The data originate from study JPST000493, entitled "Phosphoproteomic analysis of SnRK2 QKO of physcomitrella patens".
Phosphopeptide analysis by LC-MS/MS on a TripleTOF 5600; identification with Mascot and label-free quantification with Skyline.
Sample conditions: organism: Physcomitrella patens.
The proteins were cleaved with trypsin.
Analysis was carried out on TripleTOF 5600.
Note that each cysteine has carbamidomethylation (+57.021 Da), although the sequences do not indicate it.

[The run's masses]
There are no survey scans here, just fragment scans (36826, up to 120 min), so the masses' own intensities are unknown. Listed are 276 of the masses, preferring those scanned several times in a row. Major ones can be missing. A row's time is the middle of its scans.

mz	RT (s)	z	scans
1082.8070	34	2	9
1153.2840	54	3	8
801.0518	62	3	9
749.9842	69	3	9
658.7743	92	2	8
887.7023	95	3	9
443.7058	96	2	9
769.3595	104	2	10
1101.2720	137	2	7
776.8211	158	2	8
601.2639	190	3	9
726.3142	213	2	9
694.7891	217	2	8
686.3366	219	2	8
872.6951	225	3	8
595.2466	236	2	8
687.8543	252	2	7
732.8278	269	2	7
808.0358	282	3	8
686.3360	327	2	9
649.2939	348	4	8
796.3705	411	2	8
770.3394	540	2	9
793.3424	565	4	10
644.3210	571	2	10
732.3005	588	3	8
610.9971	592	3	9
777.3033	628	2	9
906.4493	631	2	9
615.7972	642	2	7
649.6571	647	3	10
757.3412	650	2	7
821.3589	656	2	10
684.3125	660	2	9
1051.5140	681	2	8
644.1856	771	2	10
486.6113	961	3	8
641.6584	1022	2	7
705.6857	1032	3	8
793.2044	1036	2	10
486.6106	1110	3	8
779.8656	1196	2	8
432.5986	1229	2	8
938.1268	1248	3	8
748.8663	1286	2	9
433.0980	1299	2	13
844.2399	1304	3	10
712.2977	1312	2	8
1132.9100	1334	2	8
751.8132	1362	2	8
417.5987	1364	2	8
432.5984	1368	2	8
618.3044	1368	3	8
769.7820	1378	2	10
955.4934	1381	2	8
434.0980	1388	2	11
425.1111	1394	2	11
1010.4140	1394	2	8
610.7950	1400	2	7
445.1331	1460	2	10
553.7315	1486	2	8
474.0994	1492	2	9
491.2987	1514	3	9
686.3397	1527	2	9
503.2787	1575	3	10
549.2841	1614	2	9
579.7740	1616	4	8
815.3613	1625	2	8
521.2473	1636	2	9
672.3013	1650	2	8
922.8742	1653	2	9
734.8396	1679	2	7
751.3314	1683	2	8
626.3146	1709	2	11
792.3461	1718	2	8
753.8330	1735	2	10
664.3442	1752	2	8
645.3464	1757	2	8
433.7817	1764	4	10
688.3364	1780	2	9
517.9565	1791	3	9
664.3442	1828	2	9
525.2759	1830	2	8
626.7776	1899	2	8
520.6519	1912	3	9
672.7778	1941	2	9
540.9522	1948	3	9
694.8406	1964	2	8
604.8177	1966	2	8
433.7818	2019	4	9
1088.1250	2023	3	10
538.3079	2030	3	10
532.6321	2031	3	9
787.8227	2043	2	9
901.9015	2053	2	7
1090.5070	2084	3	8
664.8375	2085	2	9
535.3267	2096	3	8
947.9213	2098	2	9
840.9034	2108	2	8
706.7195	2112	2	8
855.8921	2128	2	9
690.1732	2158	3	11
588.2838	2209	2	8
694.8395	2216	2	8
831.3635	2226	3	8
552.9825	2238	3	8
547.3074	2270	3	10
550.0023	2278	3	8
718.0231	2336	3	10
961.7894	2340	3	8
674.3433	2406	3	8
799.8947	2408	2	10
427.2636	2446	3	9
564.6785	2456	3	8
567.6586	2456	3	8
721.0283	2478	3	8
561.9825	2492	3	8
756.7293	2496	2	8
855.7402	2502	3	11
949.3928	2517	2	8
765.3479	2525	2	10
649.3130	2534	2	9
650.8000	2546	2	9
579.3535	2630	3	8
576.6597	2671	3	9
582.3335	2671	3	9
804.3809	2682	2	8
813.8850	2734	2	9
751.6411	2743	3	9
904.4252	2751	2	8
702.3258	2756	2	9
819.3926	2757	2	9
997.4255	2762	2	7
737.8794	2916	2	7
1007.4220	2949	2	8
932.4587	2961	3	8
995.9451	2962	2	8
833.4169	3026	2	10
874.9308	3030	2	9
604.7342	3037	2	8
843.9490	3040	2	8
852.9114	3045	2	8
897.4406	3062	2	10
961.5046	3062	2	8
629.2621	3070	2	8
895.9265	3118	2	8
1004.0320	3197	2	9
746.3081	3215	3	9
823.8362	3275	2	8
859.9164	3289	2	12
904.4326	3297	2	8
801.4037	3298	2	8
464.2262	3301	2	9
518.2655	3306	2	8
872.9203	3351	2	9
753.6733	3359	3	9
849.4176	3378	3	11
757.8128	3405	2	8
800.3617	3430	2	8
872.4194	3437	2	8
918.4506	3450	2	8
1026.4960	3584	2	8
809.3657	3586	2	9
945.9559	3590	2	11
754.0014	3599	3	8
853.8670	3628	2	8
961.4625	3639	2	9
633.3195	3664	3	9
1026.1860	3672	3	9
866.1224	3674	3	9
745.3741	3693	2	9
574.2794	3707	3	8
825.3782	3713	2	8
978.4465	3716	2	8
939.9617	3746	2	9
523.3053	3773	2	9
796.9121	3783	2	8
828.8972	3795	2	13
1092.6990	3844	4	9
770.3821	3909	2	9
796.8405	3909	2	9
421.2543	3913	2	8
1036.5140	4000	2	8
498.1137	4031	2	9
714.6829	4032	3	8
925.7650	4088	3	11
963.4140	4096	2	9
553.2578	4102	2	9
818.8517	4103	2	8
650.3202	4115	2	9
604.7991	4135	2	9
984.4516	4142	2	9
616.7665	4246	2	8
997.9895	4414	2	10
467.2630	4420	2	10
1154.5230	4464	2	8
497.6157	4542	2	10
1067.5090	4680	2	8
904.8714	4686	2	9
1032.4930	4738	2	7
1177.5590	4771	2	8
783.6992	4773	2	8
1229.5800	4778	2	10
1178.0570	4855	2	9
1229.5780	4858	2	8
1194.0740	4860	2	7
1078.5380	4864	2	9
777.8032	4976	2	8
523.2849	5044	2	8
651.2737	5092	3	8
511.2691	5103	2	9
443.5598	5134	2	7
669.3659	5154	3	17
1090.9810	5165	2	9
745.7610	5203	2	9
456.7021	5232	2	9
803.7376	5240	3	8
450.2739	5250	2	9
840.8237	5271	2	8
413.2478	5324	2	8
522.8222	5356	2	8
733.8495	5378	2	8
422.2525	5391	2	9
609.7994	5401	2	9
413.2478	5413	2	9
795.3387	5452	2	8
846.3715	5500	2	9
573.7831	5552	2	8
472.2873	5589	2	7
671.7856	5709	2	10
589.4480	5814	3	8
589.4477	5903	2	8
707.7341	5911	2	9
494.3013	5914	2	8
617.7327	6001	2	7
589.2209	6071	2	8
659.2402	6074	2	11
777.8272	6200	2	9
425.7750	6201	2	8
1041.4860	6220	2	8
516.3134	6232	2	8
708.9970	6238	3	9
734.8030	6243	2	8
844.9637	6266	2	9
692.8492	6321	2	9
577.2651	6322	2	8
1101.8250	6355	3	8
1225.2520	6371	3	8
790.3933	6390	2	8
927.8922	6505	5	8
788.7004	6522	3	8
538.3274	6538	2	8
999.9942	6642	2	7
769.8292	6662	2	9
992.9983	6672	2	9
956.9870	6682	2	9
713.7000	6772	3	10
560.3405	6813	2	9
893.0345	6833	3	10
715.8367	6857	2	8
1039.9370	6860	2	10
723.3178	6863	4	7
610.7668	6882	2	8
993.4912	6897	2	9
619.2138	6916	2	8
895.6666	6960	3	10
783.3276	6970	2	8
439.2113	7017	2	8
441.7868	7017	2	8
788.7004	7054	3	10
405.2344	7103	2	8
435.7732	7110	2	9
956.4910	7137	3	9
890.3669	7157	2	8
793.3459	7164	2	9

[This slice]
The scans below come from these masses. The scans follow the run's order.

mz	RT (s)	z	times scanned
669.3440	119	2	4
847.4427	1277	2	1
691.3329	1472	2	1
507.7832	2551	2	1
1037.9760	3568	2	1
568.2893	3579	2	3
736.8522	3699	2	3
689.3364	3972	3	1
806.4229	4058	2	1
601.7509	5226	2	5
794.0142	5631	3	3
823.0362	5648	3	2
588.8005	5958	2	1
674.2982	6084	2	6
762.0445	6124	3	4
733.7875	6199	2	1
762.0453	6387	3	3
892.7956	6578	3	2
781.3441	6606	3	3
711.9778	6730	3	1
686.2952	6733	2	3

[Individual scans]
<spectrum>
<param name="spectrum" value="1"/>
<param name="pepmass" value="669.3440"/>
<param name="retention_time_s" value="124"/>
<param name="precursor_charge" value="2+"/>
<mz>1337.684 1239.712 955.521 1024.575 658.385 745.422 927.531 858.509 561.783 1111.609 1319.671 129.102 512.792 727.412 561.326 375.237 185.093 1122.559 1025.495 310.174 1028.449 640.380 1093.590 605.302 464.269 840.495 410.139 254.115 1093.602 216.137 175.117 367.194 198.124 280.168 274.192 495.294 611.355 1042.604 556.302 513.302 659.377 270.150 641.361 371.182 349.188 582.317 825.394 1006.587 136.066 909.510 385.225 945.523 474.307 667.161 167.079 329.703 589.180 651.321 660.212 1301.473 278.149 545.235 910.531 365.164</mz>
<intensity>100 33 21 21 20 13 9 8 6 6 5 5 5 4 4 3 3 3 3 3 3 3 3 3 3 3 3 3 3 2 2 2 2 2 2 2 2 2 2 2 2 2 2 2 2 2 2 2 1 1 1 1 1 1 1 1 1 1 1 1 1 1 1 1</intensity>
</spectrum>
Top hit: KSPSIS[Phospho]PSVSLR (confidence 55%); or KSPS[Phospho]ISPSVSLR (confidence 45%)
The peaks do not settle the modification site.
What each peak is, taking the likeliest candidate: p = 1337.684 | y10-98 = 1024.575 | y6 = 658.385 | y9-98 = 927.531 | y10^2 = 561.783 | y11-98 = 1111.609 | y10-98^2 = 512.792 | y7-98 = 727.412 | y5 = 561.326 | y3 = 375.237 | y10 = 1122.559 | y9 = 1025.495 | y6-18 = 640.380 | y11^2 = 605.302 | y9-98^2 = 464.269 | y8-98 = 840.495 | b2 = 216.137 | y1 = 175.117 | b2-18 = 198.124 | b5-18 = 495.294 | y11-98^2 = 556.302 | b5 = 513.302 | y6-17 = 641.361 | b6-98 = 582.317 | y7 = 825.394 | y4 = 474.307 | y6^2 = 329.703

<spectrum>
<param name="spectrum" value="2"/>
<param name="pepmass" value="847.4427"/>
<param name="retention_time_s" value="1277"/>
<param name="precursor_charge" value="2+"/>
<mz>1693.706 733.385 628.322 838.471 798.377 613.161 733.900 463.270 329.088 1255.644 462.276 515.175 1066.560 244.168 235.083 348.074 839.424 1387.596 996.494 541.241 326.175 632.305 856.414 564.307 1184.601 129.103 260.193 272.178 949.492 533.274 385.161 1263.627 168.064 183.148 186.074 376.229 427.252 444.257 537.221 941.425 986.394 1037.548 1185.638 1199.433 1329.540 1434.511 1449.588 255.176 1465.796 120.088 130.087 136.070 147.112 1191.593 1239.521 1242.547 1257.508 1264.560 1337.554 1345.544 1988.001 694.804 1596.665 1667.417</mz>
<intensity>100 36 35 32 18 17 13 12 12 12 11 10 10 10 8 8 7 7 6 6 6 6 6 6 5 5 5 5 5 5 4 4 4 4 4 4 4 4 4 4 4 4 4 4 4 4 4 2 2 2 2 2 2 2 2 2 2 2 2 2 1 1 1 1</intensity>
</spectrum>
Top hit: EVPLAM[Oxidation]AQPIPEGTPK (confidence 98%)
What each peak is: y14^2 = 733.385 | y6 = 628.322 | y8 = 838.471 | y12 = 1255.644 | b10 = 1066.560 | y2 = 244.168 | b3 = 326.175 | b8 = 856.414 | y11 = 1184.601 | y1-18 = 129.103 | y9-17 = 949.492 | y10 = 1037.548 | y14 = 1465.796 | y1-17 = 130.087 | y1 = 147.112

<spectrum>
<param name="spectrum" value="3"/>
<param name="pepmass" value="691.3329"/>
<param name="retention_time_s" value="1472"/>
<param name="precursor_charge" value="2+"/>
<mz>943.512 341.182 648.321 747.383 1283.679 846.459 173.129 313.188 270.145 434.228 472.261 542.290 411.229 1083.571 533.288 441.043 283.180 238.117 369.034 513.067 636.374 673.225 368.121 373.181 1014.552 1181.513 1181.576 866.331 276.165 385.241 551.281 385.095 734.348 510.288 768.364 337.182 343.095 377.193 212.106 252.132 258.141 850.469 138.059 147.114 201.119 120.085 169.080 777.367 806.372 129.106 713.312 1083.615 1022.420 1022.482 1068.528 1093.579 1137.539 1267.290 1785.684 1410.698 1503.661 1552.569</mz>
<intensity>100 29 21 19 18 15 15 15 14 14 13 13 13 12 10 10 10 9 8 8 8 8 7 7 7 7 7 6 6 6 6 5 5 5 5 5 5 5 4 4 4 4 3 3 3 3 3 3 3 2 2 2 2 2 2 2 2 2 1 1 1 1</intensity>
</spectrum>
Top hit: SLS[Phospho]APVVDVSAEK (confidence 98%)
What each peak is: y9 = 943.512 | b4-98 = 341.182 | y6 = 648.321 | y7 = 747.383 | y8 = 846.459 | a2 = 173.129 | b3-98 = 270.145 | y4 = 434.228 | y9^2 = 472.261 | y11-98^2 = 542.290 | y11-98 = 1083.571 | y5 = 533.288 | b7-98 = 636.374 | b3 = 368.121 | y10 = 1014.552 | b7 = 734.348 | y2-18 = 258.141 | b9-98 = 850.469 | y1 = 147.114

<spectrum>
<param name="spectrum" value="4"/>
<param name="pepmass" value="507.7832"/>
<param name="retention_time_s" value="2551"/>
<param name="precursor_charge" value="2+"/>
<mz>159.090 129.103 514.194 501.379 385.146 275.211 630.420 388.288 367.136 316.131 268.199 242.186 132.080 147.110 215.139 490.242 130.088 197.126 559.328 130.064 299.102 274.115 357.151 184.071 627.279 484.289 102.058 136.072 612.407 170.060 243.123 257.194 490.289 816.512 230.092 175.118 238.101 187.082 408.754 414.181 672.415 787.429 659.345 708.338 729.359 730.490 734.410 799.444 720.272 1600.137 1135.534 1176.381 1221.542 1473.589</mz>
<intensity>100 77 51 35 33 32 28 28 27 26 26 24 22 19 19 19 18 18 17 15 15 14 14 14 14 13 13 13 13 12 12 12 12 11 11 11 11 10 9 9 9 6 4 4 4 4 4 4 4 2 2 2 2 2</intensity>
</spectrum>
Top hit: [Gln->pyro-Glu]-QSWEILKK (confidence 99%)
What each peak is: imm(W) = 159.090 | y1-18 = 129.103 | b4 = 514.194 | y4 = 501.379 | b3 = 385.146 | y2 = 275.211 | y5 = 630.420 | y3 = 388.288 | b3-18 = 367.136 | int WE = 316.131 | int LK = 242.186 | y1-17 = 130.088 | a3 = 357.151 | b5 = 627.279 | y5-18 = 612.407 | y6 = 816.512 | y6^2 = 408.754

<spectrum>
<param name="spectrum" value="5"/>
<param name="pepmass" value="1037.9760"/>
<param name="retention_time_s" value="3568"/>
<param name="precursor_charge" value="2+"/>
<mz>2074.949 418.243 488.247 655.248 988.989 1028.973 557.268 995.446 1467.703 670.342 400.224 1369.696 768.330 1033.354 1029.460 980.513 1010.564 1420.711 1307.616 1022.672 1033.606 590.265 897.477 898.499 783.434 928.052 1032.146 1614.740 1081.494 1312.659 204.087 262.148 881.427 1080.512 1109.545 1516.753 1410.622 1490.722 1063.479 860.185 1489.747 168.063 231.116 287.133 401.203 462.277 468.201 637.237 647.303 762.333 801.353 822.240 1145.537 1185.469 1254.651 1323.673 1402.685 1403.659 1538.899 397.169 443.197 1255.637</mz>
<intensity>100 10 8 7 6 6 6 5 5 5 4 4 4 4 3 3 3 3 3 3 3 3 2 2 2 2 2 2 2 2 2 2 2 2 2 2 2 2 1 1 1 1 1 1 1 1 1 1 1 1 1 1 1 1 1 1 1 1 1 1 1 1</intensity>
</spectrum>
Top hit: TNGSTFGSTNINIIS[Phospho]PESR (confidence 99%)
What each peak is: p = 2074.949 | y4 = 488.247 | y5 = 655.248 | p-98^2 = 988.989 | p-18^2 = 1028.973 | y5-98 = 557.268 | y8 = 995.446 | y13 = 1467.703 | y6-98 = 670.342 | y13-98 = 1369.696 | y6 = 768.330 | p-17^2 = 1029.460 | y9-98 = 1010.564 | b14 = 1420.711 | b13 = 1307.616 | b6-18 = 590.265 | y8-98 = 897.477 | y7-98 = 783.434 | y14 = 1614.740 | y2 = 262.148 | y7 = 881.427 | b11 = 1080.512 | y14-98 = 1516.753 | b11-17 = 1063.479 | b15-98 = 1489.747 | y5-18 = 637.237 | b14-18 = 1402.685 | b14-17 = 1403.659 | b5-18 = 443.197

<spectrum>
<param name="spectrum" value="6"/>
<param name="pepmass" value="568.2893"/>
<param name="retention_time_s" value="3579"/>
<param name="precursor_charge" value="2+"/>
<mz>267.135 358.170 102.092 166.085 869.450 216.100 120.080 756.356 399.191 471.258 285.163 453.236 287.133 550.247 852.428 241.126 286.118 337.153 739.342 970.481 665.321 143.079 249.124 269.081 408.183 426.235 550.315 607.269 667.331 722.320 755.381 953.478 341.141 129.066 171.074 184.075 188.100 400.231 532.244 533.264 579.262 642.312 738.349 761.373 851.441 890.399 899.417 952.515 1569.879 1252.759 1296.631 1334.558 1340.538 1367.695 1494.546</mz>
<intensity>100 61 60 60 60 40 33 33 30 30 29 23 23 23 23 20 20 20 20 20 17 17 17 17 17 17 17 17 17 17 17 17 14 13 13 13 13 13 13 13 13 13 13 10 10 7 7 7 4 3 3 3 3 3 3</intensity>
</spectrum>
Top hit: NTAALNGNITF (confidence 99%)
What each peak is: y2 = 267.135 | b4 = 358.170 | y1 = 166.085 | b9 = 869.450 | b2 = 216.100 | imm(F) = 120.080 | b8 = 756.356 | b5 = 471.258 | b5-18 = 453.236 | b3 = 287.133 | b9-17 = 852.428 | b8-17 = 739.342 | b10 = 970.481 | y6 = 665.321 | int AA = 143.079 | y2-18 = 249.124 | b10-17 = 953.478 | b4-17 = 341.141 | a2 = 188.100 | y5-18 = 533.264 | b7 = 642.312 | b8-18 = 738.349 | y7-17 = 761.373 | b9-18 = 851.441

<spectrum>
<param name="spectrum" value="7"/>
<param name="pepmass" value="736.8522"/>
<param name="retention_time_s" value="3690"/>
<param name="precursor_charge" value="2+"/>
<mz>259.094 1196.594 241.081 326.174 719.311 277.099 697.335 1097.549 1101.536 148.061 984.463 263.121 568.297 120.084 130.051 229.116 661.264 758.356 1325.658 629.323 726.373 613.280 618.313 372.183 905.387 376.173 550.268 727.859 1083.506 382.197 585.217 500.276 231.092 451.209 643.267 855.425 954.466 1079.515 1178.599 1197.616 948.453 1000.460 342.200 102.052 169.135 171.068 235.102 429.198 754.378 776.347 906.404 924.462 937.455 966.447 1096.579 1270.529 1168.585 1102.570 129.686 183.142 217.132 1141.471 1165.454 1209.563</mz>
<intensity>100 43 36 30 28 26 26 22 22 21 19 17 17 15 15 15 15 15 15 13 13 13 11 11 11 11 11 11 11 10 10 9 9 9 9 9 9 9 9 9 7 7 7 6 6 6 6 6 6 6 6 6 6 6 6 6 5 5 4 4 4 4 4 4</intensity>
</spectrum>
Top hit: EELPVEGTELVEE (confidence 99%)
What each peak is: b2 = 259.094 | b11 = 1196.594 | b2-18 = 241.081 | int PVE = 326.174 | y2 = 277.099 | b6 = 697.335 | b10 = 1097.549 | y10 = 1101.536 | y1 = 148.061 | b9 = 984.463 | b5 = 568.297 | y1-18 = 130.051 | y7-18 = 758.356 | b12 = 1325.658 | a7 = 726.373 | y5 = 618.313 | b3 = 372.183 | y3 = 376.173 | p-18^2 = 727.859 | y10-18 = 1083.506 | b8 = 855.425 | b10-18 = 1079.515 | b11-18 = 1178.599 | b7 = 754.378 | b9-18 = 966.447

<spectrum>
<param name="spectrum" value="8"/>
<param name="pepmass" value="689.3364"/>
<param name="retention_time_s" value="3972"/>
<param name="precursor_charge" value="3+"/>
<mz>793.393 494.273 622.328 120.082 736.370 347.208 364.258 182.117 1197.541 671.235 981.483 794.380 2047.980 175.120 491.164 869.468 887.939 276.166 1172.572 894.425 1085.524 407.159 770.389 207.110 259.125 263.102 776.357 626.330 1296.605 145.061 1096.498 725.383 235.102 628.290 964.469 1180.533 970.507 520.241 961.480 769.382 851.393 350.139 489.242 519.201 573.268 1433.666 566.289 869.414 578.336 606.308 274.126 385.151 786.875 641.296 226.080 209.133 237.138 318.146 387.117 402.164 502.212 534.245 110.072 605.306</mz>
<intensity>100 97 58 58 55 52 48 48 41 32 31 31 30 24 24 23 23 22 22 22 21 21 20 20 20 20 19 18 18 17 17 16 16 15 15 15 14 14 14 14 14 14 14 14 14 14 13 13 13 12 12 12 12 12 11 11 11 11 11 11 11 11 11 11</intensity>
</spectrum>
Top hit: GSFDIIHVTDSTGNQFATR (confidence 99%)
What each peak is: y7 = 793.393 | y4 = 494.273 | y5 = 622.328 | imm(F) = 120.082 | y6 = 736.370 | y3 = 347.208 | y11 = 1197.541 | y9 = 981.483 | y1 = 175.120 | b8 = 869.468 | y16^2 = 887.939 | y2 = 276.166 | b11 = 1172.572 | b10 = 1085.524 | b4 = 407.159 | b7 = 770.389 | int FD = 263.102 | y7-17 = 776.357 | y12 = 1296.605 | b2 = 145.061 | y10 = 1096.498 | b12-18^2 = 628.290 | y11-17 = 1180.533 | b9 = 970.507 | b5 = 520.241 | y17^2 = 961.480 | b16-18^2 = 851.393 | y13 = 1433.666 | b15^2 = 786.875 | imm(H) = 110.072 | y5-17 = 605.306

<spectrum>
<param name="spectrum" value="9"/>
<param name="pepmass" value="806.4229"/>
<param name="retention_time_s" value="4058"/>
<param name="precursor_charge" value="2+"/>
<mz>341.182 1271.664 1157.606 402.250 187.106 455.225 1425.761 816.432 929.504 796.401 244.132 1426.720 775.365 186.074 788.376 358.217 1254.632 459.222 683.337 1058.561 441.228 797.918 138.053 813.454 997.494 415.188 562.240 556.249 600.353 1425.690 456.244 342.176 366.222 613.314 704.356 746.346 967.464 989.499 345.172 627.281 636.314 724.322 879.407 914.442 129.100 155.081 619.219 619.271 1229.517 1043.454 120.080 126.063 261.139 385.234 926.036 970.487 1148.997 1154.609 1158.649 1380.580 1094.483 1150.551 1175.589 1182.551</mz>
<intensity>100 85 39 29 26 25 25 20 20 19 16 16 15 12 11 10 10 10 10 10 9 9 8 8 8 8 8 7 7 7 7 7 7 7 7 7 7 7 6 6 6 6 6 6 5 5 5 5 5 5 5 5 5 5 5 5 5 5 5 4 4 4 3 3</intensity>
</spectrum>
Top hit: ASDGKPFILEVNPGPA (confidence 99%)
What each peak is: y4 = 341.182 | b12 = 1271.664 | b11 = 1157.606 | y2 = 187.106 | y5 = 455.225 | b14 = 1425.761 | b8 = 816.432 | b9 = 929.504 | y3 = 244.132 | b12-17 = 1254.632 | b5 = 459.222 | y7 = 683.337 | b10 = 1058.561 | p-17^2 = 797.918 | b9-18^2 = 456.244 | b14-18^2 = 704.356 | int PG = 155.081 | imm(F) = 120.080

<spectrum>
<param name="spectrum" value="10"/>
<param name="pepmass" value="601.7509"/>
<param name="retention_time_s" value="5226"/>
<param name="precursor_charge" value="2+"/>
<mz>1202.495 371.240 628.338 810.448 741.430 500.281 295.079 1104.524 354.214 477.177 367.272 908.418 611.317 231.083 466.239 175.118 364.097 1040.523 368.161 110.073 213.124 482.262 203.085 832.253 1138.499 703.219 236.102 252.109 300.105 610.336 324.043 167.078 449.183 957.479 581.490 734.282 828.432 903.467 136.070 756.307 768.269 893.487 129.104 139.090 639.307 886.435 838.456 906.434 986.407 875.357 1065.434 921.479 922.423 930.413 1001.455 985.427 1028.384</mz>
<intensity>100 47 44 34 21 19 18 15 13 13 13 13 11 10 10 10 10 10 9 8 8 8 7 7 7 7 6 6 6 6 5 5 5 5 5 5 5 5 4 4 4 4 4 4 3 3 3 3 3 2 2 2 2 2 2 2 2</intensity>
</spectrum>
Top hit: M[Oxidation]M[Oxidation]S[Phospho]IQEPVR (confidence 99%)
What each peak is: p = 1202.495 | y3 = 371.240 | y5 = 628.338 | y7-98 = 810.448 | y6 = 741.430 | y4 = 500.281 | b2 = 295.079 | y3-17 = 354.214 | b4-98 = 477.177 | y7 = 908.418 | y5-17 = 611.317 | y1 = 175.118 | b3-98 = 364.097 | b6 = 832.253 | b5 = 703.219 | y5-18 = 610.336 | y8-98 = 957.479 | b6-98 = 734.282 | b8-98 = 930.413 | b8 = 1028.384

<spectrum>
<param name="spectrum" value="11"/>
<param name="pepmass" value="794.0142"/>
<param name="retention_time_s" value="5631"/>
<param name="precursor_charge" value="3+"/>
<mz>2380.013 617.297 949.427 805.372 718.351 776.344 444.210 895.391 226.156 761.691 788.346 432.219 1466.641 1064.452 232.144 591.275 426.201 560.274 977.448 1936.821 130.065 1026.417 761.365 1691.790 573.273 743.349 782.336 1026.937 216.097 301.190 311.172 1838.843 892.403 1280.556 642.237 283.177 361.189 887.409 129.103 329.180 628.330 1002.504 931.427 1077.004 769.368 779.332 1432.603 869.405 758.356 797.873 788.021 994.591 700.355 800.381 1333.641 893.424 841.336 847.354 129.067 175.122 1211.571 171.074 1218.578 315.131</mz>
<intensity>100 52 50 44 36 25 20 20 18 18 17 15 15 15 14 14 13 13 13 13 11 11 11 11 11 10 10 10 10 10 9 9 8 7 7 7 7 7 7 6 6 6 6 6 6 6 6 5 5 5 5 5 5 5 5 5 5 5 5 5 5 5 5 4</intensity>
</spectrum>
Top hit: AGSLDFPKWS[Phospho]FDGSSTGQAEGR (confidence 99%)
What each peak is: p = 2380.013 | y6 = 617.297 | y10 = 949.427 | y8 = 805.372 | y7 = 718.351 | b5 = 444.210 | y16^2 = 895.391 | int PK = 226.156 | p-17^3 = 788.346 | y4 = 432.219 | y14-98 = 1466.641 | y11 = 1064.452 | y2 = 232.144 | b6 = 591.275 | b5-18 = 426.201 | y5 = 560.274 | y18-98^2 = 977.448 | y17 = 1936.821 | y18^2 = 1026.417 | p-98^3 = 761.365 | y16-98 = 1691.790 | b6-18 = 573.273 | b3 = 216.097 | b4-18 = 311.172 | y17-98 = 1838.843 | y9 = 892.403 | y13-98 = 1280.556 | y3 = 361.189 | b4 = 329.180 | b9 = 1002.504 | y10-18 = 931.427 | b14-18^2 = 779.332 | y15-98^2 = 797.873 | p-18^3 = 788.021 | b12-98 = 1333.641 | b2 = 129.067 | y1 = 175.122 | b11-98 = 1218.578

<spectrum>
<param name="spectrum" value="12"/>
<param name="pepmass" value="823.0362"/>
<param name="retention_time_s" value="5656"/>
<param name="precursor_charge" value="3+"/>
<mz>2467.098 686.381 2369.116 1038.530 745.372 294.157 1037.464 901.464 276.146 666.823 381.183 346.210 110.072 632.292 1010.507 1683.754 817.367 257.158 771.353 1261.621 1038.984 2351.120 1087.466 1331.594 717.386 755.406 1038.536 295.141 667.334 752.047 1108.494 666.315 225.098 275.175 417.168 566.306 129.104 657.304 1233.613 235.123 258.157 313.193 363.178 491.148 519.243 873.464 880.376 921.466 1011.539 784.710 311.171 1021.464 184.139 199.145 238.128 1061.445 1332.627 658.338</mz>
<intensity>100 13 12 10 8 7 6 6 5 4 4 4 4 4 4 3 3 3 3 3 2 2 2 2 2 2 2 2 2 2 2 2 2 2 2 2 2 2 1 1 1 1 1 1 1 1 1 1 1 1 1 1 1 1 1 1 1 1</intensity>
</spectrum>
Top hit: GVHSGGHLGVHPGS[Phospho]APSS[Phospho]PSGVAQK (confidence 95%); or GVHSGGHLGVHPGS[Phospho]APS[Phospho]SPSGVAQK (confidence 5%)
The peaks do not settle the modification site.
What each peak is, taking the likeliest candidate: p = 2467.098 | y7 = 686.381 | b11 = 1038.530 | b8 = 745.372 | b3 = 294.157 | y10 = 1037.464 | b10 = 901.464 | b3-18 = 276.146 | b15-98^2 = 666.823 | b4 = 381.183 | y3 = 346.210 | imm(H) = 110.072 | b7 = 632.292 | y11-98 = 1010.507 | b18-98 = 1683.754 | p-17^3 = 817.367 | b14-98 = 1261.621 | y22^2 = 1087.466 | y14-98 = 1331.594 | y8-98 = 755.406 | y11 = 1108.494 | y14-98^2 = 666.315 | y2 = 275.175 | a2 = 129.104 | b4-18 = 363.178 | y10^2 = 519.243 | a10 = 873.464 | b22^2 = 1061.445

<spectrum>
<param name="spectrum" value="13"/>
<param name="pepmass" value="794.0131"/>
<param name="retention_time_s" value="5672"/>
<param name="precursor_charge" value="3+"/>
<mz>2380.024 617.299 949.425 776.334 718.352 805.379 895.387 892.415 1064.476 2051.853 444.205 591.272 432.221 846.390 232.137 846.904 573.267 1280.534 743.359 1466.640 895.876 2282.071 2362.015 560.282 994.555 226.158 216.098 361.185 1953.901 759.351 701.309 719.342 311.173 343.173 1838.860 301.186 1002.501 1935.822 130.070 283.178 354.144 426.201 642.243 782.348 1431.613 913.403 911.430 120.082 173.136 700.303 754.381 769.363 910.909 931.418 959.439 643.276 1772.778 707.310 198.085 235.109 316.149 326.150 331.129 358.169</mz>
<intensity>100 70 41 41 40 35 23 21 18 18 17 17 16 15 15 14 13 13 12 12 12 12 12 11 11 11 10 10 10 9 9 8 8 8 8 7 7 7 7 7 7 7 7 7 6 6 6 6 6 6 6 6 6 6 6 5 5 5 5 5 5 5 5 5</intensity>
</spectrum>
The same precursor as scan 11. Shared peaks include that scan's y5, y6, y7, y8, y9, y10, y11 and y16^2.
Top hit: AGSLDFPKWS[Phospho]FDGSSTGQAEGR (confidence 99%)
What each peak is: p = 2380.024 | y6 = 617.299 | y10 = 949.425 | y7 = 718.352 | y8 = 805.379 | y16^2 = 895.387 | y9 = 892.415 | y11 = 1064.476 | y18 = 2051.853 | b5 = 444.205 | b6 = 591.272 | y4 = 432.221 | y16-98^2 = 846.390 | y2 = 232.137 | b6-18 = 573.267 | y13-98 = 1280.534 | y14-98 = 1466.640 | y5 = 560.282 | b3 = 216.098 | y3 = 361.185 | y18-98 = 1953.901 | y7-17 = 701.309 | b4-18 = 311.173 | y3-18 = 343.173 | y17-98 = 1838.860 | b9 = 1002.501 | b5-18 = 426.201 | b12 = 1431.613 | imm(F) = 120.082 | y10-18 = 931.418 | b12-18^2 = 707.310 | b3-18 = 198.085 | int SLD = 316.149

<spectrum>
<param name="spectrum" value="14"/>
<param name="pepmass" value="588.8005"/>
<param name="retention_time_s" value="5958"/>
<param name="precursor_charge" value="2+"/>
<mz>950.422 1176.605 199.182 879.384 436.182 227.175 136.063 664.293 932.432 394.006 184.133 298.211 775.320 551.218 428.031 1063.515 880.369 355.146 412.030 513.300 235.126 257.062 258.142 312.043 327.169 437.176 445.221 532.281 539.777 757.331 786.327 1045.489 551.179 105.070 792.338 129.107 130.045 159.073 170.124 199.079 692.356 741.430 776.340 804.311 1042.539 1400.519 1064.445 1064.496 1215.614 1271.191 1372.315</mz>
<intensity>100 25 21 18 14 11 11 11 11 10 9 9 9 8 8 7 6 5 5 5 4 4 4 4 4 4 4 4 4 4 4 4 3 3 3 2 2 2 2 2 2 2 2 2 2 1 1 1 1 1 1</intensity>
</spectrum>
Top hit: IIASQLDCEK (confidence 99%)
What each peak is: y8 = 950.422 | a2 = 199.182 | y7 = 879.384 | y3 = 436.182 | b2 = 227.175 | y5 = 664.293 | b3 = 298.211 | y6-17 = 775.320 | y9 = 1063.515 | b5 = 513.300 | y2-18 = 258.142 | y9-18 = 1045.489

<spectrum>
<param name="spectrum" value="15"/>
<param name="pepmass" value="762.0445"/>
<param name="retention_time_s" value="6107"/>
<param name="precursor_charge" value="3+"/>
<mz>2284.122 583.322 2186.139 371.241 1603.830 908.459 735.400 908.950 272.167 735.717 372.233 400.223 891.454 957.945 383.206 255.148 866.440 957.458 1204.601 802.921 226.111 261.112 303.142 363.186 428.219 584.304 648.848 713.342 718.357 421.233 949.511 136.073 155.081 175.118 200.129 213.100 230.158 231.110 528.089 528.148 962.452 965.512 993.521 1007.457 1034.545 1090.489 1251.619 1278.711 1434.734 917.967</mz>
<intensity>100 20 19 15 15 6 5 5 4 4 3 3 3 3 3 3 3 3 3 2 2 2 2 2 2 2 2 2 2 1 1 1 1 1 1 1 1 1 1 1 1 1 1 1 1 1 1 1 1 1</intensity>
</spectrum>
Top hit: VGSRPGTPGGVSSRPQT[Phospho]PDVPR (confidence 75%); or VGSRPGTPGGVS[Phospho]SRPQTPDVPR (confidence 10%); or VGSRPGTPGGVSS[Phospho]RPQTPDVPR (confidence 5%)
The peaks do not settle the modification site.
What each peak is, taking the likeliest candidate: p = 2284.122 | y5 = 583.322 | y3 = 371.241 | b17-98 = 1603.830 | b19-98^2 = 908.459 | y2 = 272.167 | a4 = 372.233 | b4 = 400.223 | y8-98 = 891.454 | b4-17 = 383.206 | y2-17 = 255.148 | b10 = 866.440 | b19^2 = 957.458 | y1 = 175.118 | b11 = 965.512 | b12-18 = 1034.545 | y14-98 = 1434.734

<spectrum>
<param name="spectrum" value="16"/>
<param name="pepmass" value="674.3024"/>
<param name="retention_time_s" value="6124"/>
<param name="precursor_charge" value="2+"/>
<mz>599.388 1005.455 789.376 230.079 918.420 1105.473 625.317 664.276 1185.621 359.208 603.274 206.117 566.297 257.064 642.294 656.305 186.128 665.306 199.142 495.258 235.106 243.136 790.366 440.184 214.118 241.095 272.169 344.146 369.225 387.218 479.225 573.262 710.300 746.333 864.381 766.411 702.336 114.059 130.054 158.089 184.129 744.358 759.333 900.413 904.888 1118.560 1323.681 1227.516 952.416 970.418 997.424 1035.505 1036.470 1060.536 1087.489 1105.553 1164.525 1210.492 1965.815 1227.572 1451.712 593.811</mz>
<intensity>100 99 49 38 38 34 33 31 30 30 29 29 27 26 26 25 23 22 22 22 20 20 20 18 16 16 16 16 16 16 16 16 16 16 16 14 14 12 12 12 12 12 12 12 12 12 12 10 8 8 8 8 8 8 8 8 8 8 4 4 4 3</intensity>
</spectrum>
Top hit: DNLSESVEDSPR (confidence 99%)
What each peak is: y9 = 1005.455 | y7 = 789.376 | b2 = 230.079 | y8 = 918.420 | y3 = 359.208 | y5 = 603.274 | p-18^2 = 665.306 | y2 = 272.169 | int VED = 344.146 | y6 = 702.336 | y8-18 = 900.413

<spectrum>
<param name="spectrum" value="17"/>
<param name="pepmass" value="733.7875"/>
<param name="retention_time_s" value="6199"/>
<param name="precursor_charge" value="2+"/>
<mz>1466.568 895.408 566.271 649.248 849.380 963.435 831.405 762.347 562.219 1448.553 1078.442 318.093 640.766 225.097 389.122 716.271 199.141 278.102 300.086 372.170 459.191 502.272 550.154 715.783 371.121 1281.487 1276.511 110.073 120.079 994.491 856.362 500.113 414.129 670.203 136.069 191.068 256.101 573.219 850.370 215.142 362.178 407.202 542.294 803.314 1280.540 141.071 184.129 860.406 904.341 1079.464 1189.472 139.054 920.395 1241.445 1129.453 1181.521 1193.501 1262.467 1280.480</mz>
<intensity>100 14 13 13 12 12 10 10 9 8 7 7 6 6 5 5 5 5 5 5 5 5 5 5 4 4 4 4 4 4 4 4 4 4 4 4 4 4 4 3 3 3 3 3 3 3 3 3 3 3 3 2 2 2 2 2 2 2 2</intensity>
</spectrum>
Top hit: ADSDDNSISHFSGD (confidence 99%)
What each peak is: p = 1466.568 | y6 = 649.248 | y8 = 849.380 | y9 = 963.435 | y7 = 762.347 | y5 = 562.219 | y10 = 1078.442 | int DSD = 318.093 | y12^2 = 640.766 | y3 = 278.102 | int DSD-18 = 300.086 | int SHF = 372.170 | b4-18 = 371.121 | b12 = 1276.511 | imm(H) = 110.073 | imm(F) = 120.079 | y2 = 191.068 | b11 = 1189.472 | y12-18 = 1262.467 | y12 = 1280.480

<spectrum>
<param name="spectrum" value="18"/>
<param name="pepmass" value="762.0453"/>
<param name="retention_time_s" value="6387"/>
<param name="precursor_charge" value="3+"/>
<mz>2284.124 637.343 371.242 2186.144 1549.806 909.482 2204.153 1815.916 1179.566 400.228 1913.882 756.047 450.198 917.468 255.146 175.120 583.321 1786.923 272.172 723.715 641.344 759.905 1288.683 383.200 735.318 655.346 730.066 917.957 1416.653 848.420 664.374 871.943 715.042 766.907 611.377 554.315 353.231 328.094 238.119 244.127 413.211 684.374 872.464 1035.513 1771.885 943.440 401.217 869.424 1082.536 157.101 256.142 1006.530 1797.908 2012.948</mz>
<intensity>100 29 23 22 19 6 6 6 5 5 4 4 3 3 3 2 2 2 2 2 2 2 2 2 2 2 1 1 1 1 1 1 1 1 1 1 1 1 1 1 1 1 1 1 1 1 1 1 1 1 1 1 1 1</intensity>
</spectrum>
Top hit: VGSRPGT[Phospho]PGGVSSRPQTPDVPR (confidence 85%)
What each peak is: p = 2284.124 | b7-98 = 637.343 | y3 = 371.242 | y15 = 1549.806 | y8 = 909.482 | b19-98 = 1815.916 | b4 = 400.228 | b19 = 1913.882 | p-18^3 = 756.047 | y2-17 = 255.146 | y1 = 175.120 | y5 = 583.321 | y18-98 = 1786.923 | y2 = 272.172 | b4-17 = 383.200 | b7 = 735.318 | y15-17^2 = 766.907 | b6 = 554.315 | y3-18 = 353.231 | b3 = 244.127 | y6 = 684.374 | b21-98^2 = 1006.530 | b20 = 2012.948

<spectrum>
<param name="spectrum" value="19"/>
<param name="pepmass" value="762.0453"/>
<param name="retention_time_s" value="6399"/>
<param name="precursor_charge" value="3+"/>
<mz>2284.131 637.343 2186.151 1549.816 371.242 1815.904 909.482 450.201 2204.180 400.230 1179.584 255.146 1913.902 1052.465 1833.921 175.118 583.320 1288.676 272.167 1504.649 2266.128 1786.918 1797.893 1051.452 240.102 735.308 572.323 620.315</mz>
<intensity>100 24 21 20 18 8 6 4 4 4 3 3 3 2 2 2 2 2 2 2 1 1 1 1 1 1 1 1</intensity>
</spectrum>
Same precursor as scan 18 and at about the same time. Shared peaks include that scan's b7, b19, y1, y2, y3, y5, y8 and y15.
Top hit: VGSRPGT[Phospho]PGGVSSRPQTPDVPR (confidence 85%)
What each peak is: p = 2284.131 | b7-98 = 637.343 | y15 = 1549.816 | y3 = 371.242 | b19-98 = 1815.904 | y8 = 909.482 | b4 = 400.230 | y2-17 = 255.146 | b19 = 1913.902 | y1 = 175.118 | y5 = 583.320 | y2 = 272.167 | y18-98 = 1786.918 | b7 = 735.308 | y11^2 = 620.315

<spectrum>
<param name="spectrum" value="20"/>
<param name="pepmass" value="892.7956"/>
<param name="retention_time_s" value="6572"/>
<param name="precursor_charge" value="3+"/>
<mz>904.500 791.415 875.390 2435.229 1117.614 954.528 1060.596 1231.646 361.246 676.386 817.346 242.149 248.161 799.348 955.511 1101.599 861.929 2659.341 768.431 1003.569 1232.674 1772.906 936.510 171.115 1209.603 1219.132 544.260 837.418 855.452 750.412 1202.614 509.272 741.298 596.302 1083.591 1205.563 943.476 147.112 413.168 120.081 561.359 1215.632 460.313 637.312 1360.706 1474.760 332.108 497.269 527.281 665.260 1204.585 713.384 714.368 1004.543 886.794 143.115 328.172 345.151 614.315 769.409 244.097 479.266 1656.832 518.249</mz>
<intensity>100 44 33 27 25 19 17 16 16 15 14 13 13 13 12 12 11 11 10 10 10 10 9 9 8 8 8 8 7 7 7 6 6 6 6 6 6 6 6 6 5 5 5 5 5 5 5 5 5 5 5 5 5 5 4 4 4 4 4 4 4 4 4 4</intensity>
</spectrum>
Top hit: GLAPGTGTLSVFTNENGGVIDDTVITK (confidence 99%)
What each peak is: y8 = 904.500 | y7 = 791.415 | y24 = 2435.229 | y11 = 1117.614 | b11 = 954.528 | y10 = 1060.596 | y12 = 1231.646 | y3 = 361.246 | y6 = 676.386 | b3 = 242.149 | y2 = 248.161 | b12 = 1101.599 | y16^2 = 861.929 | b9 = 768.431 | y9 = 1003.569 | b19 = 1772.906 | b11-18 = 936.510 | b2 = 171.115 | y24-17^2 = 1209.603 | b10 = 855.452 | b9-18 = 750.412 | b12-18 = 1083.591 | y1 = 147.112 | imm(F) = 120.081 | y5 = 561.359 | y4 = 460.313 | y13 = 1360.706 | y14 = 1474.760 | int DDT = 332.108 | b6 = 497.269 | int PGTGTL = 527.281 | p-18^3 = 886.794 | a2 = 143.115 | b6-18 = 479.266

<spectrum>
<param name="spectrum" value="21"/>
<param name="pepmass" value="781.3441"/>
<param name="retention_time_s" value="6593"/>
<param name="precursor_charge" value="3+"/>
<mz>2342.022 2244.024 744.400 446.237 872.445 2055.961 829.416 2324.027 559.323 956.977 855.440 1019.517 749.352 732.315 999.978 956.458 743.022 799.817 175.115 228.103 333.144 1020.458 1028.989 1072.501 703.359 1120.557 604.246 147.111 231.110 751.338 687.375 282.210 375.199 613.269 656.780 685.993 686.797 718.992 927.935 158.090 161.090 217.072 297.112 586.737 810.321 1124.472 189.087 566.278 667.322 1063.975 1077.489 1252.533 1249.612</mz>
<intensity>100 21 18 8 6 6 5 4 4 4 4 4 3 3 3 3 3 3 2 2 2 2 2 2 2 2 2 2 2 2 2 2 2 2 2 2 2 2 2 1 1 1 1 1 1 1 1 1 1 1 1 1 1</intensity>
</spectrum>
Top hit: TSGSGS[Phospho]QHDRETFQGQIAAER (confidence 99%)
What each peak is: p = 2342.022 | y7 = 744.400 | y4 = 446.237 | y8 = 872.445 | y19-98 = 2055.961 | y14^2 = 829.416 | y5 = 559.323 | y8-17 = 855.440 | y9 = 1019.517 | y18-98^2 = 999.978 | y17-98^2 = 956.458 | b14^2 = 799.817 | b4 = 333.144 | y12^2 = 703.359 | y10 = 1120.557 | y6 = 687.375 | y3 = 375.199 | b12-98^2 = 613.269 | b13-98^2 = 686.797 | y16-98^2 = 927.935 | y1-17 = 158.090 | a2 = 161.090 | b11-98 = 1124.472 | b2 = 189.087 | y19^2 = 1077.489 | y11 = 1249.612

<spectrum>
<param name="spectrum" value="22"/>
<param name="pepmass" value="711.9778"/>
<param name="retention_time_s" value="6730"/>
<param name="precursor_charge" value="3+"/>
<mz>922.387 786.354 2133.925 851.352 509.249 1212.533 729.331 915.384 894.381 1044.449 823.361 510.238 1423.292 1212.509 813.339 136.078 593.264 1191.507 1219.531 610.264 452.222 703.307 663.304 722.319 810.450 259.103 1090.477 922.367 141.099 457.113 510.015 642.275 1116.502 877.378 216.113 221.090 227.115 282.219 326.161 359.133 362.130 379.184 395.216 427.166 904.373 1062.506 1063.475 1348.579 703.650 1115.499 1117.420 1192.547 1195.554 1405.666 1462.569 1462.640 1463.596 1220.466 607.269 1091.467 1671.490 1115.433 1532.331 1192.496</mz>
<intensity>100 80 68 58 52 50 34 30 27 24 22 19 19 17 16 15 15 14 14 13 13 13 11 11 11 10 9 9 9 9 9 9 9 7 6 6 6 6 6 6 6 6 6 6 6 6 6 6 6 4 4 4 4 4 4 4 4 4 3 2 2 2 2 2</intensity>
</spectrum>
Top hit: SRYGEEEAPAEEGGYGGYGR (confidence 99%)
What each peak is: b8 = 922.387 | y8 = 786.354 | b7 = 851.352 | y5 = 509.249 | y12 = 1212.533 | y7 = 729.331 | y9 = 915.384 | y10 = 1044.449 | a7 = 823.361 | b15^2 = 813.339 | imm(Y) = 136.078 | b5 = 593.264 | b11 = 1219.531 | b11^2 = 610.264 | y4 = 452.222 | b13^2 = 703.307 | b6 = 722.319 | b10 = 1090.477 | y13^2 = 642.275 | int YG = 221.090 | b2-17 = 227.115 | b8-18 = 904.373 | b12 = 1348.579

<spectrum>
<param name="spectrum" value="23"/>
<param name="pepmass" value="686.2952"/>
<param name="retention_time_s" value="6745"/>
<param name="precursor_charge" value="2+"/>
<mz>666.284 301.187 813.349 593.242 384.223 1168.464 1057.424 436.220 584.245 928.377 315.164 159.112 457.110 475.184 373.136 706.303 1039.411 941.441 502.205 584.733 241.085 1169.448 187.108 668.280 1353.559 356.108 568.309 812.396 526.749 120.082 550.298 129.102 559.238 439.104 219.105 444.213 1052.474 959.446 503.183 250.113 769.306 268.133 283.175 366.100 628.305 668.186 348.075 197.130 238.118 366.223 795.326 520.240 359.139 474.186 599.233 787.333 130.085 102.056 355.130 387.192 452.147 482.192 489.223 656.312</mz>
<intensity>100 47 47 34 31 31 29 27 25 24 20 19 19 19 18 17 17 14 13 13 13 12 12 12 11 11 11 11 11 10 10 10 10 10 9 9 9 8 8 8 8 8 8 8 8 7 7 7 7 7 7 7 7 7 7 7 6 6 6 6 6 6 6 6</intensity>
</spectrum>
Top hit: SVQEDFPST[Phospho]PGK (confidence 95%)
What each peak is: y6 = 666.284 | y3 = 301.187 | y7 = 813.349 | y10^2 = 593.242 | y4-98 = 384.223 | b10 = 1168.464 | y9 = 1057.424 | y10-18^2 = 584.245 | y8 = 928.377 | b3 = 315.164 | a2 = 159.112 | int QED = 373.136 | b6 = 706.303 | y9-18 = 1039.411 | y10-17^2 = 584.733 | b2 = 187.108 | y6-98 = 568.309 | imm(F) = 120.082 | y1-18 = 129.102 | b5 = 559.238 | b4 = 444.213 | y9-98 = 959.446 | y3-18 = 283.175 | y1-17 = 130.085 | imm(E) = 102.056 | y4 = 482.192

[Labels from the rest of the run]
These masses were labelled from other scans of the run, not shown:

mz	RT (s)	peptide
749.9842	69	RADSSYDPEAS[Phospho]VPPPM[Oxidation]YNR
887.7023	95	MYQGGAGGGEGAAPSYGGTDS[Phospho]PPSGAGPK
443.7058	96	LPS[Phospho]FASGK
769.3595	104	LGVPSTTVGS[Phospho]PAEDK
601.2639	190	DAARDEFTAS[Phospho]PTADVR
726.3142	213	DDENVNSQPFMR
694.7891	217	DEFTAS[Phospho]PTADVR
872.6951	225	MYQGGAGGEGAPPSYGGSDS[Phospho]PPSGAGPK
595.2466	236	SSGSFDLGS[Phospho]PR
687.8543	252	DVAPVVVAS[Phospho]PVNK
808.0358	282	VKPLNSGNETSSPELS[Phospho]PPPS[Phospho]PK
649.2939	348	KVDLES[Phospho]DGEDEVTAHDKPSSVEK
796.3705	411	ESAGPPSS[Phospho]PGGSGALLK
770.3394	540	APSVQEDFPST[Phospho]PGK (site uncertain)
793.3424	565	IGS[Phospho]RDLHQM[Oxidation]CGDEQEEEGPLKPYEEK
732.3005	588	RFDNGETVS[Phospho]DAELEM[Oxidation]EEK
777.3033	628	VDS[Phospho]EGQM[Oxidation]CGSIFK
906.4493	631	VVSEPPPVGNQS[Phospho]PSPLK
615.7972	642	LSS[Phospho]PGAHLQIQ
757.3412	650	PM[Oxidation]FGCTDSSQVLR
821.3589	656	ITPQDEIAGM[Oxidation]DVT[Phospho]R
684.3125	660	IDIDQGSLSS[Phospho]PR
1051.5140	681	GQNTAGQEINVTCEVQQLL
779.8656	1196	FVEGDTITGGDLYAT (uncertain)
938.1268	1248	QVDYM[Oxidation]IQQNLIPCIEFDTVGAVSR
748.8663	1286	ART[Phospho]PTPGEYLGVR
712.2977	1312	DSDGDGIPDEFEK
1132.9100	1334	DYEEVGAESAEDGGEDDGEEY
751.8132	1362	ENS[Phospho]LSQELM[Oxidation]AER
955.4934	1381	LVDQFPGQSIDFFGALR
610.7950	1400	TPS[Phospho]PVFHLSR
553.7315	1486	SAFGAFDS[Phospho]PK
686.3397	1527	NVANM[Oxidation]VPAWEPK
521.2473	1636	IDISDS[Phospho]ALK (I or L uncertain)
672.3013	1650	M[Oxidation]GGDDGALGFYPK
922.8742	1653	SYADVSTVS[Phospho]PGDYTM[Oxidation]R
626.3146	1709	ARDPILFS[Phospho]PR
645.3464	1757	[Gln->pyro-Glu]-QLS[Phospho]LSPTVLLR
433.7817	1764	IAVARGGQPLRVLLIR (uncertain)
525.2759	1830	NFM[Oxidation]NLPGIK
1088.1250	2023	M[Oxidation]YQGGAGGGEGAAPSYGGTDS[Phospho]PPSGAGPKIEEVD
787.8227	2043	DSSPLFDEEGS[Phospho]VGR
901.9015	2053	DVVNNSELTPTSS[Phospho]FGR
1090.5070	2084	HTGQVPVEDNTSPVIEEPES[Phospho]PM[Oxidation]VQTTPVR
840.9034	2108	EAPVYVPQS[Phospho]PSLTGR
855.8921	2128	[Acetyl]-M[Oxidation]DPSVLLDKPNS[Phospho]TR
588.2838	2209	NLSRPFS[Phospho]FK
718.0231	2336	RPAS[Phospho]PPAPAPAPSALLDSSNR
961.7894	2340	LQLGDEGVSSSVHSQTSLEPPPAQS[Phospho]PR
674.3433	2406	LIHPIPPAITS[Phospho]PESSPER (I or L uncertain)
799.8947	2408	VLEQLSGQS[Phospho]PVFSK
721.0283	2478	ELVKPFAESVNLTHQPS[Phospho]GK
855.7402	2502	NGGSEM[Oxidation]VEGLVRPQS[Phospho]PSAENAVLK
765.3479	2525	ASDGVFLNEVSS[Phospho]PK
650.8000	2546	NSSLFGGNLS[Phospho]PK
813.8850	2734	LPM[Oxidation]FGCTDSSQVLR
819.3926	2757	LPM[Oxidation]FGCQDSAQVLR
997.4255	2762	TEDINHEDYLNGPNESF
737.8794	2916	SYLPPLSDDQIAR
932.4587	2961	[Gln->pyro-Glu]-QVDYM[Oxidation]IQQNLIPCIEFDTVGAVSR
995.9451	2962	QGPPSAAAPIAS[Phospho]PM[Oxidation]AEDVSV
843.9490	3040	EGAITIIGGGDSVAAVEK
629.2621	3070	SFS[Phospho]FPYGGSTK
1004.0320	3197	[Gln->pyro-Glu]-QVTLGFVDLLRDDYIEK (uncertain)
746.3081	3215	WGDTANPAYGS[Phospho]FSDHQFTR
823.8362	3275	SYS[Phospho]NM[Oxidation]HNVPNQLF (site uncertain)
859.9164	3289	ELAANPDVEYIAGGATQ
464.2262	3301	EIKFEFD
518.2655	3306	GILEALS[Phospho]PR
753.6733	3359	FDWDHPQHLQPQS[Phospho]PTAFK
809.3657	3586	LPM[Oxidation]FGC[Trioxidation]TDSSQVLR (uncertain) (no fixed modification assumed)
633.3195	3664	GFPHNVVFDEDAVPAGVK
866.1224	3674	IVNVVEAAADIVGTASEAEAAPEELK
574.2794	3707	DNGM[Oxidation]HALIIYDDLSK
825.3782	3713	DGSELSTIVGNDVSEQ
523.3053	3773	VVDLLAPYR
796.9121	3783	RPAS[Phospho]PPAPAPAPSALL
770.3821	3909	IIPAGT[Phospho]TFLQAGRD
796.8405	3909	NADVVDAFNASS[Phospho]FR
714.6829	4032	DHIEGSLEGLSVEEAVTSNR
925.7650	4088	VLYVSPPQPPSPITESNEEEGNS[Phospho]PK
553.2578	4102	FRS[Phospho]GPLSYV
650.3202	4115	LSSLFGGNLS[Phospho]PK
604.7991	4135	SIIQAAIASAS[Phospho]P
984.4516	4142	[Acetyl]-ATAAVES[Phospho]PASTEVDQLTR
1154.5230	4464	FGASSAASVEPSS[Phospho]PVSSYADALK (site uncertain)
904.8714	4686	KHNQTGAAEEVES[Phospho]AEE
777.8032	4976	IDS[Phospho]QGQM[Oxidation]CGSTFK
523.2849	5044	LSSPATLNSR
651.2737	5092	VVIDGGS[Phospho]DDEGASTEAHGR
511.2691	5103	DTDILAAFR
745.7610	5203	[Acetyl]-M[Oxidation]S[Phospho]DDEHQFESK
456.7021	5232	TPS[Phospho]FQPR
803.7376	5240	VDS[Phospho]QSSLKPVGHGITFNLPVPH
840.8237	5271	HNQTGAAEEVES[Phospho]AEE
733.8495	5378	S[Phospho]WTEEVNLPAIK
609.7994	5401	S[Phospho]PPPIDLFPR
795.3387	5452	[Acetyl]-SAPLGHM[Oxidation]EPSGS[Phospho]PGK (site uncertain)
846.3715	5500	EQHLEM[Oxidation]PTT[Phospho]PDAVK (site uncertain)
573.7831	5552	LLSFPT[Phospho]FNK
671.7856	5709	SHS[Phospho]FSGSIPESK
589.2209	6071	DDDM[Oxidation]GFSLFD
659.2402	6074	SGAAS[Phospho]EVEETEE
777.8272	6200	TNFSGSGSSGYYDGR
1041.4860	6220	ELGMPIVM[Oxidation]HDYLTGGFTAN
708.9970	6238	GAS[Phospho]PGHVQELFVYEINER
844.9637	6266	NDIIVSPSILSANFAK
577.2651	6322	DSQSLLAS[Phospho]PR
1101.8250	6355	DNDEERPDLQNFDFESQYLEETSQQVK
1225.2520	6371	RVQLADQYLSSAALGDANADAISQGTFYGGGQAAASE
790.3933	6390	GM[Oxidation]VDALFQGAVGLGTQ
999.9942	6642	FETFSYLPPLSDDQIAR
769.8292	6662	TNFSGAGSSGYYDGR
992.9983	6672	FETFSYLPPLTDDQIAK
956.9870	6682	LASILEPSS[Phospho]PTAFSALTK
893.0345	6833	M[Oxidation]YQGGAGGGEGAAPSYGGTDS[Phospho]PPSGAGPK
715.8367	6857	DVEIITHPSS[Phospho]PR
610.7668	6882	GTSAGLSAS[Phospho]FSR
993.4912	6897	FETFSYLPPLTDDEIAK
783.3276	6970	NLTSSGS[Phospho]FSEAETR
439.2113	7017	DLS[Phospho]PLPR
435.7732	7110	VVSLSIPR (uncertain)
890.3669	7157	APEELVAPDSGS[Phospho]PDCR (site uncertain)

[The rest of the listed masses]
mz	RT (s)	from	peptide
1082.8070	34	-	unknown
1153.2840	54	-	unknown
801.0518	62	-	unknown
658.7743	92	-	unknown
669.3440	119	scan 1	KSPSIS[Phospho]PSVSLR (site uncertain)
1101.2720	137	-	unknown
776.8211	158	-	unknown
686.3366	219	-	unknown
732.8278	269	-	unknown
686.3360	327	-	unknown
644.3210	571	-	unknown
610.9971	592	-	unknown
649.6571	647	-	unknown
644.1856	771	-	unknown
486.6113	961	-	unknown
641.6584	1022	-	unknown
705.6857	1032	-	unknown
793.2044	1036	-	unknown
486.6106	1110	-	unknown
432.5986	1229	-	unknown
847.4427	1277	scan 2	EVPLAM[Oxidation]AQPIPEGTPK
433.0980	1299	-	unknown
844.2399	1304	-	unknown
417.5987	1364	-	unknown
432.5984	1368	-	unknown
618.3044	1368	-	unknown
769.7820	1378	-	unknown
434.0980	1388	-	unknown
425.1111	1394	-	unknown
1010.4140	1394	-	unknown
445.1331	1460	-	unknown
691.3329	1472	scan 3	SLS[Phospho]APVVDVSAEK
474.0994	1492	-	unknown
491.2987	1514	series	probably an ethoxylated polymer, in a series 44.026 Da apart in neutral mass
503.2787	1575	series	probably an ethoxylated polymer, in a series 44.026 Da apart in neutral mass
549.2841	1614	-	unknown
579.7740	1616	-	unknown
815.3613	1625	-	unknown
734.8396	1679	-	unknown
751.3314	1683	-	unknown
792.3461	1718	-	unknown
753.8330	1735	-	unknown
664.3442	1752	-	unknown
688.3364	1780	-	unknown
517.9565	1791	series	probably an ethoxylated polymer, in a series 44.026 Da apart in neutral mass
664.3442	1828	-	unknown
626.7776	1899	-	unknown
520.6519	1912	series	probably an ethoxylated polymer, in a series 44.026 Da apart in neutral mass
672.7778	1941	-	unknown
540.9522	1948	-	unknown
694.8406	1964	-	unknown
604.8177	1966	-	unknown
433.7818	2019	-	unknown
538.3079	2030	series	probably an ethoxylated polymer, in a series 44.026 Da apart in neutral mass
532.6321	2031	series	probably an ethoxylated polymer, in a series 44.026 Da apart in neutral mass
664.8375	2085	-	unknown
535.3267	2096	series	probably an ethoxylated polymer, in a series 44.026 Da apart in neutral mass
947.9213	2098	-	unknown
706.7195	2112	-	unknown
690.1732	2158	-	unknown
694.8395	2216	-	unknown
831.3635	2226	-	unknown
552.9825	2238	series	probably an ethoxylated polymer, in a series 44.026 Da apart in neutral mass
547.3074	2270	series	probably an ethoxylated polymer, in a series 44.026 Da apart in neutral mass
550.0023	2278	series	probably an ethoxylated polymer, in a series 44.026 Da apart in neutral mass
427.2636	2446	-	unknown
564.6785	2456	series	probably an ethoxylated polymer, in a series 44.026 Da apart in neutral mass
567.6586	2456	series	probably an ethoxylated polymer, in a series 44.026 Da apart in neutral mass
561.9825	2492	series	probably an ethoxylated polymer, in a series 44.026 Da apart in neutral mass
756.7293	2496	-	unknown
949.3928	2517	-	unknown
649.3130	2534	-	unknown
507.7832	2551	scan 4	[Gln->pyro-Glu]-QSWEILKK
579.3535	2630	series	probably an ethoxylated polymer, in a series 44.026 Da apart in neutral mass
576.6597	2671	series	probably an ethoxylated polymer, in a series 44.026 Da apart in neutral mass
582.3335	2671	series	probably an ethoxylated polymer, in a series 44.026 Da apart in neutral mass
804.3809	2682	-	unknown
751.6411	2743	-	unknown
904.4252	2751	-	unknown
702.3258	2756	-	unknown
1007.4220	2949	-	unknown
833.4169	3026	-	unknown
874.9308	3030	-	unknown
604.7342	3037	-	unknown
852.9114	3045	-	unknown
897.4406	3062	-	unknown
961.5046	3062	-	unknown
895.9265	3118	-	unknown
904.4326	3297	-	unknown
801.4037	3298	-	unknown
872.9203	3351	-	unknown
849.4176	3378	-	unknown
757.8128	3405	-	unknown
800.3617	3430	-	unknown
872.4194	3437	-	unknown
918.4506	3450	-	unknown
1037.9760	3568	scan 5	TNGSTFGSTNINIIS[Phospho]PESR
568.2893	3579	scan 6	NTAALNGNITF
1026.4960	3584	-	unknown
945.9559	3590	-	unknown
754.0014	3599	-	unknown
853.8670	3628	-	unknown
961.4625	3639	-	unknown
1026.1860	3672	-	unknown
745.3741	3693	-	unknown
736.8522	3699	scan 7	EELPVEGTELVEE
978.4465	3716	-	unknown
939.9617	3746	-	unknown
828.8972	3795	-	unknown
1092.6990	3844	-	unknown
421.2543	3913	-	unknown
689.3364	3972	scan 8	GSFDIIHVTDSTGNQFATR
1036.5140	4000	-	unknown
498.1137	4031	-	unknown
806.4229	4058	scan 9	ASDGKPFILEVNPGPA
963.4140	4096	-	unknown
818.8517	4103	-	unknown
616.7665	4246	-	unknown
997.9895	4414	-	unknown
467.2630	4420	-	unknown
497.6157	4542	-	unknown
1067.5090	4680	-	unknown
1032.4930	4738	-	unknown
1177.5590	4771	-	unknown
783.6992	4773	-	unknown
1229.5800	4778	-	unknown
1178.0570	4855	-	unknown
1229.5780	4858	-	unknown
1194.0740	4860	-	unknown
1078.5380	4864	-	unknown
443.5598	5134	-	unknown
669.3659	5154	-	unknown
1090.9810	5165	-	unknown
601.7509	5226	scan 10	M[Oxidation]M[Oxidation]S[Phospho]IQEPVR
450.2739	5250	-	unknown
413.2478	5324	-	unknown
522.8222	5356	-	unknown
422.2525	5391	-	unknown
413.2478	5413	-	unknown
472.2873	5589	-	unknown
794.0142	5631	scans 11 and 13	AGSLDFPKWS[Phospho]FDGSSTGQAEGR
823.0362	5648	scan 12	GVHSGGHLGVHPGS[Phospho]APSS[Phospho]PSGVAQK (site uncertain)
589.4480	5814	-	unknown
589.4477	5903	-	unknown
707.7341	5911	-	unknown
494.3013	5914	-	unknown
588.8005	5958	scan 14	IIASQLDCEK
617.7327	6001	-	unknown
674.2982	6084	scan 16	DNLSESVEDSPR
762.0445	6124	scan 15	VGSRPGTPGGVSSRPQT[Phospho]PDVPR (site uncertain)
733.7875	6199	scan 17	ADSDDNSISHFSGD
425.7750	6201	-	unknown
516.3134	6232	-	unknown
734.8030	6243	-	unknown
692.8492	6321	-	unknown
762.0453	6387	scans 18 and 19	VGSRPGT[Phospho]PGGVSSRPQTPDVPR
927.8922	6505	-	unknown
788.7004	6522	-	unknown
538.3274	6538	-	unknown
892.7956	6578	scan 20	GLAPGTGTLSVFTNENGGVIDDTVITK
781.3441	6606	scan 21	TSGSGS[Phospho]QHDRETFQGQIAAER
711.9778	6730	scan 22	SRYGEEEAPAEEGGYGGYGR
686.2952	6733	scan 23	SVQEDFPST[Phospho]PGK
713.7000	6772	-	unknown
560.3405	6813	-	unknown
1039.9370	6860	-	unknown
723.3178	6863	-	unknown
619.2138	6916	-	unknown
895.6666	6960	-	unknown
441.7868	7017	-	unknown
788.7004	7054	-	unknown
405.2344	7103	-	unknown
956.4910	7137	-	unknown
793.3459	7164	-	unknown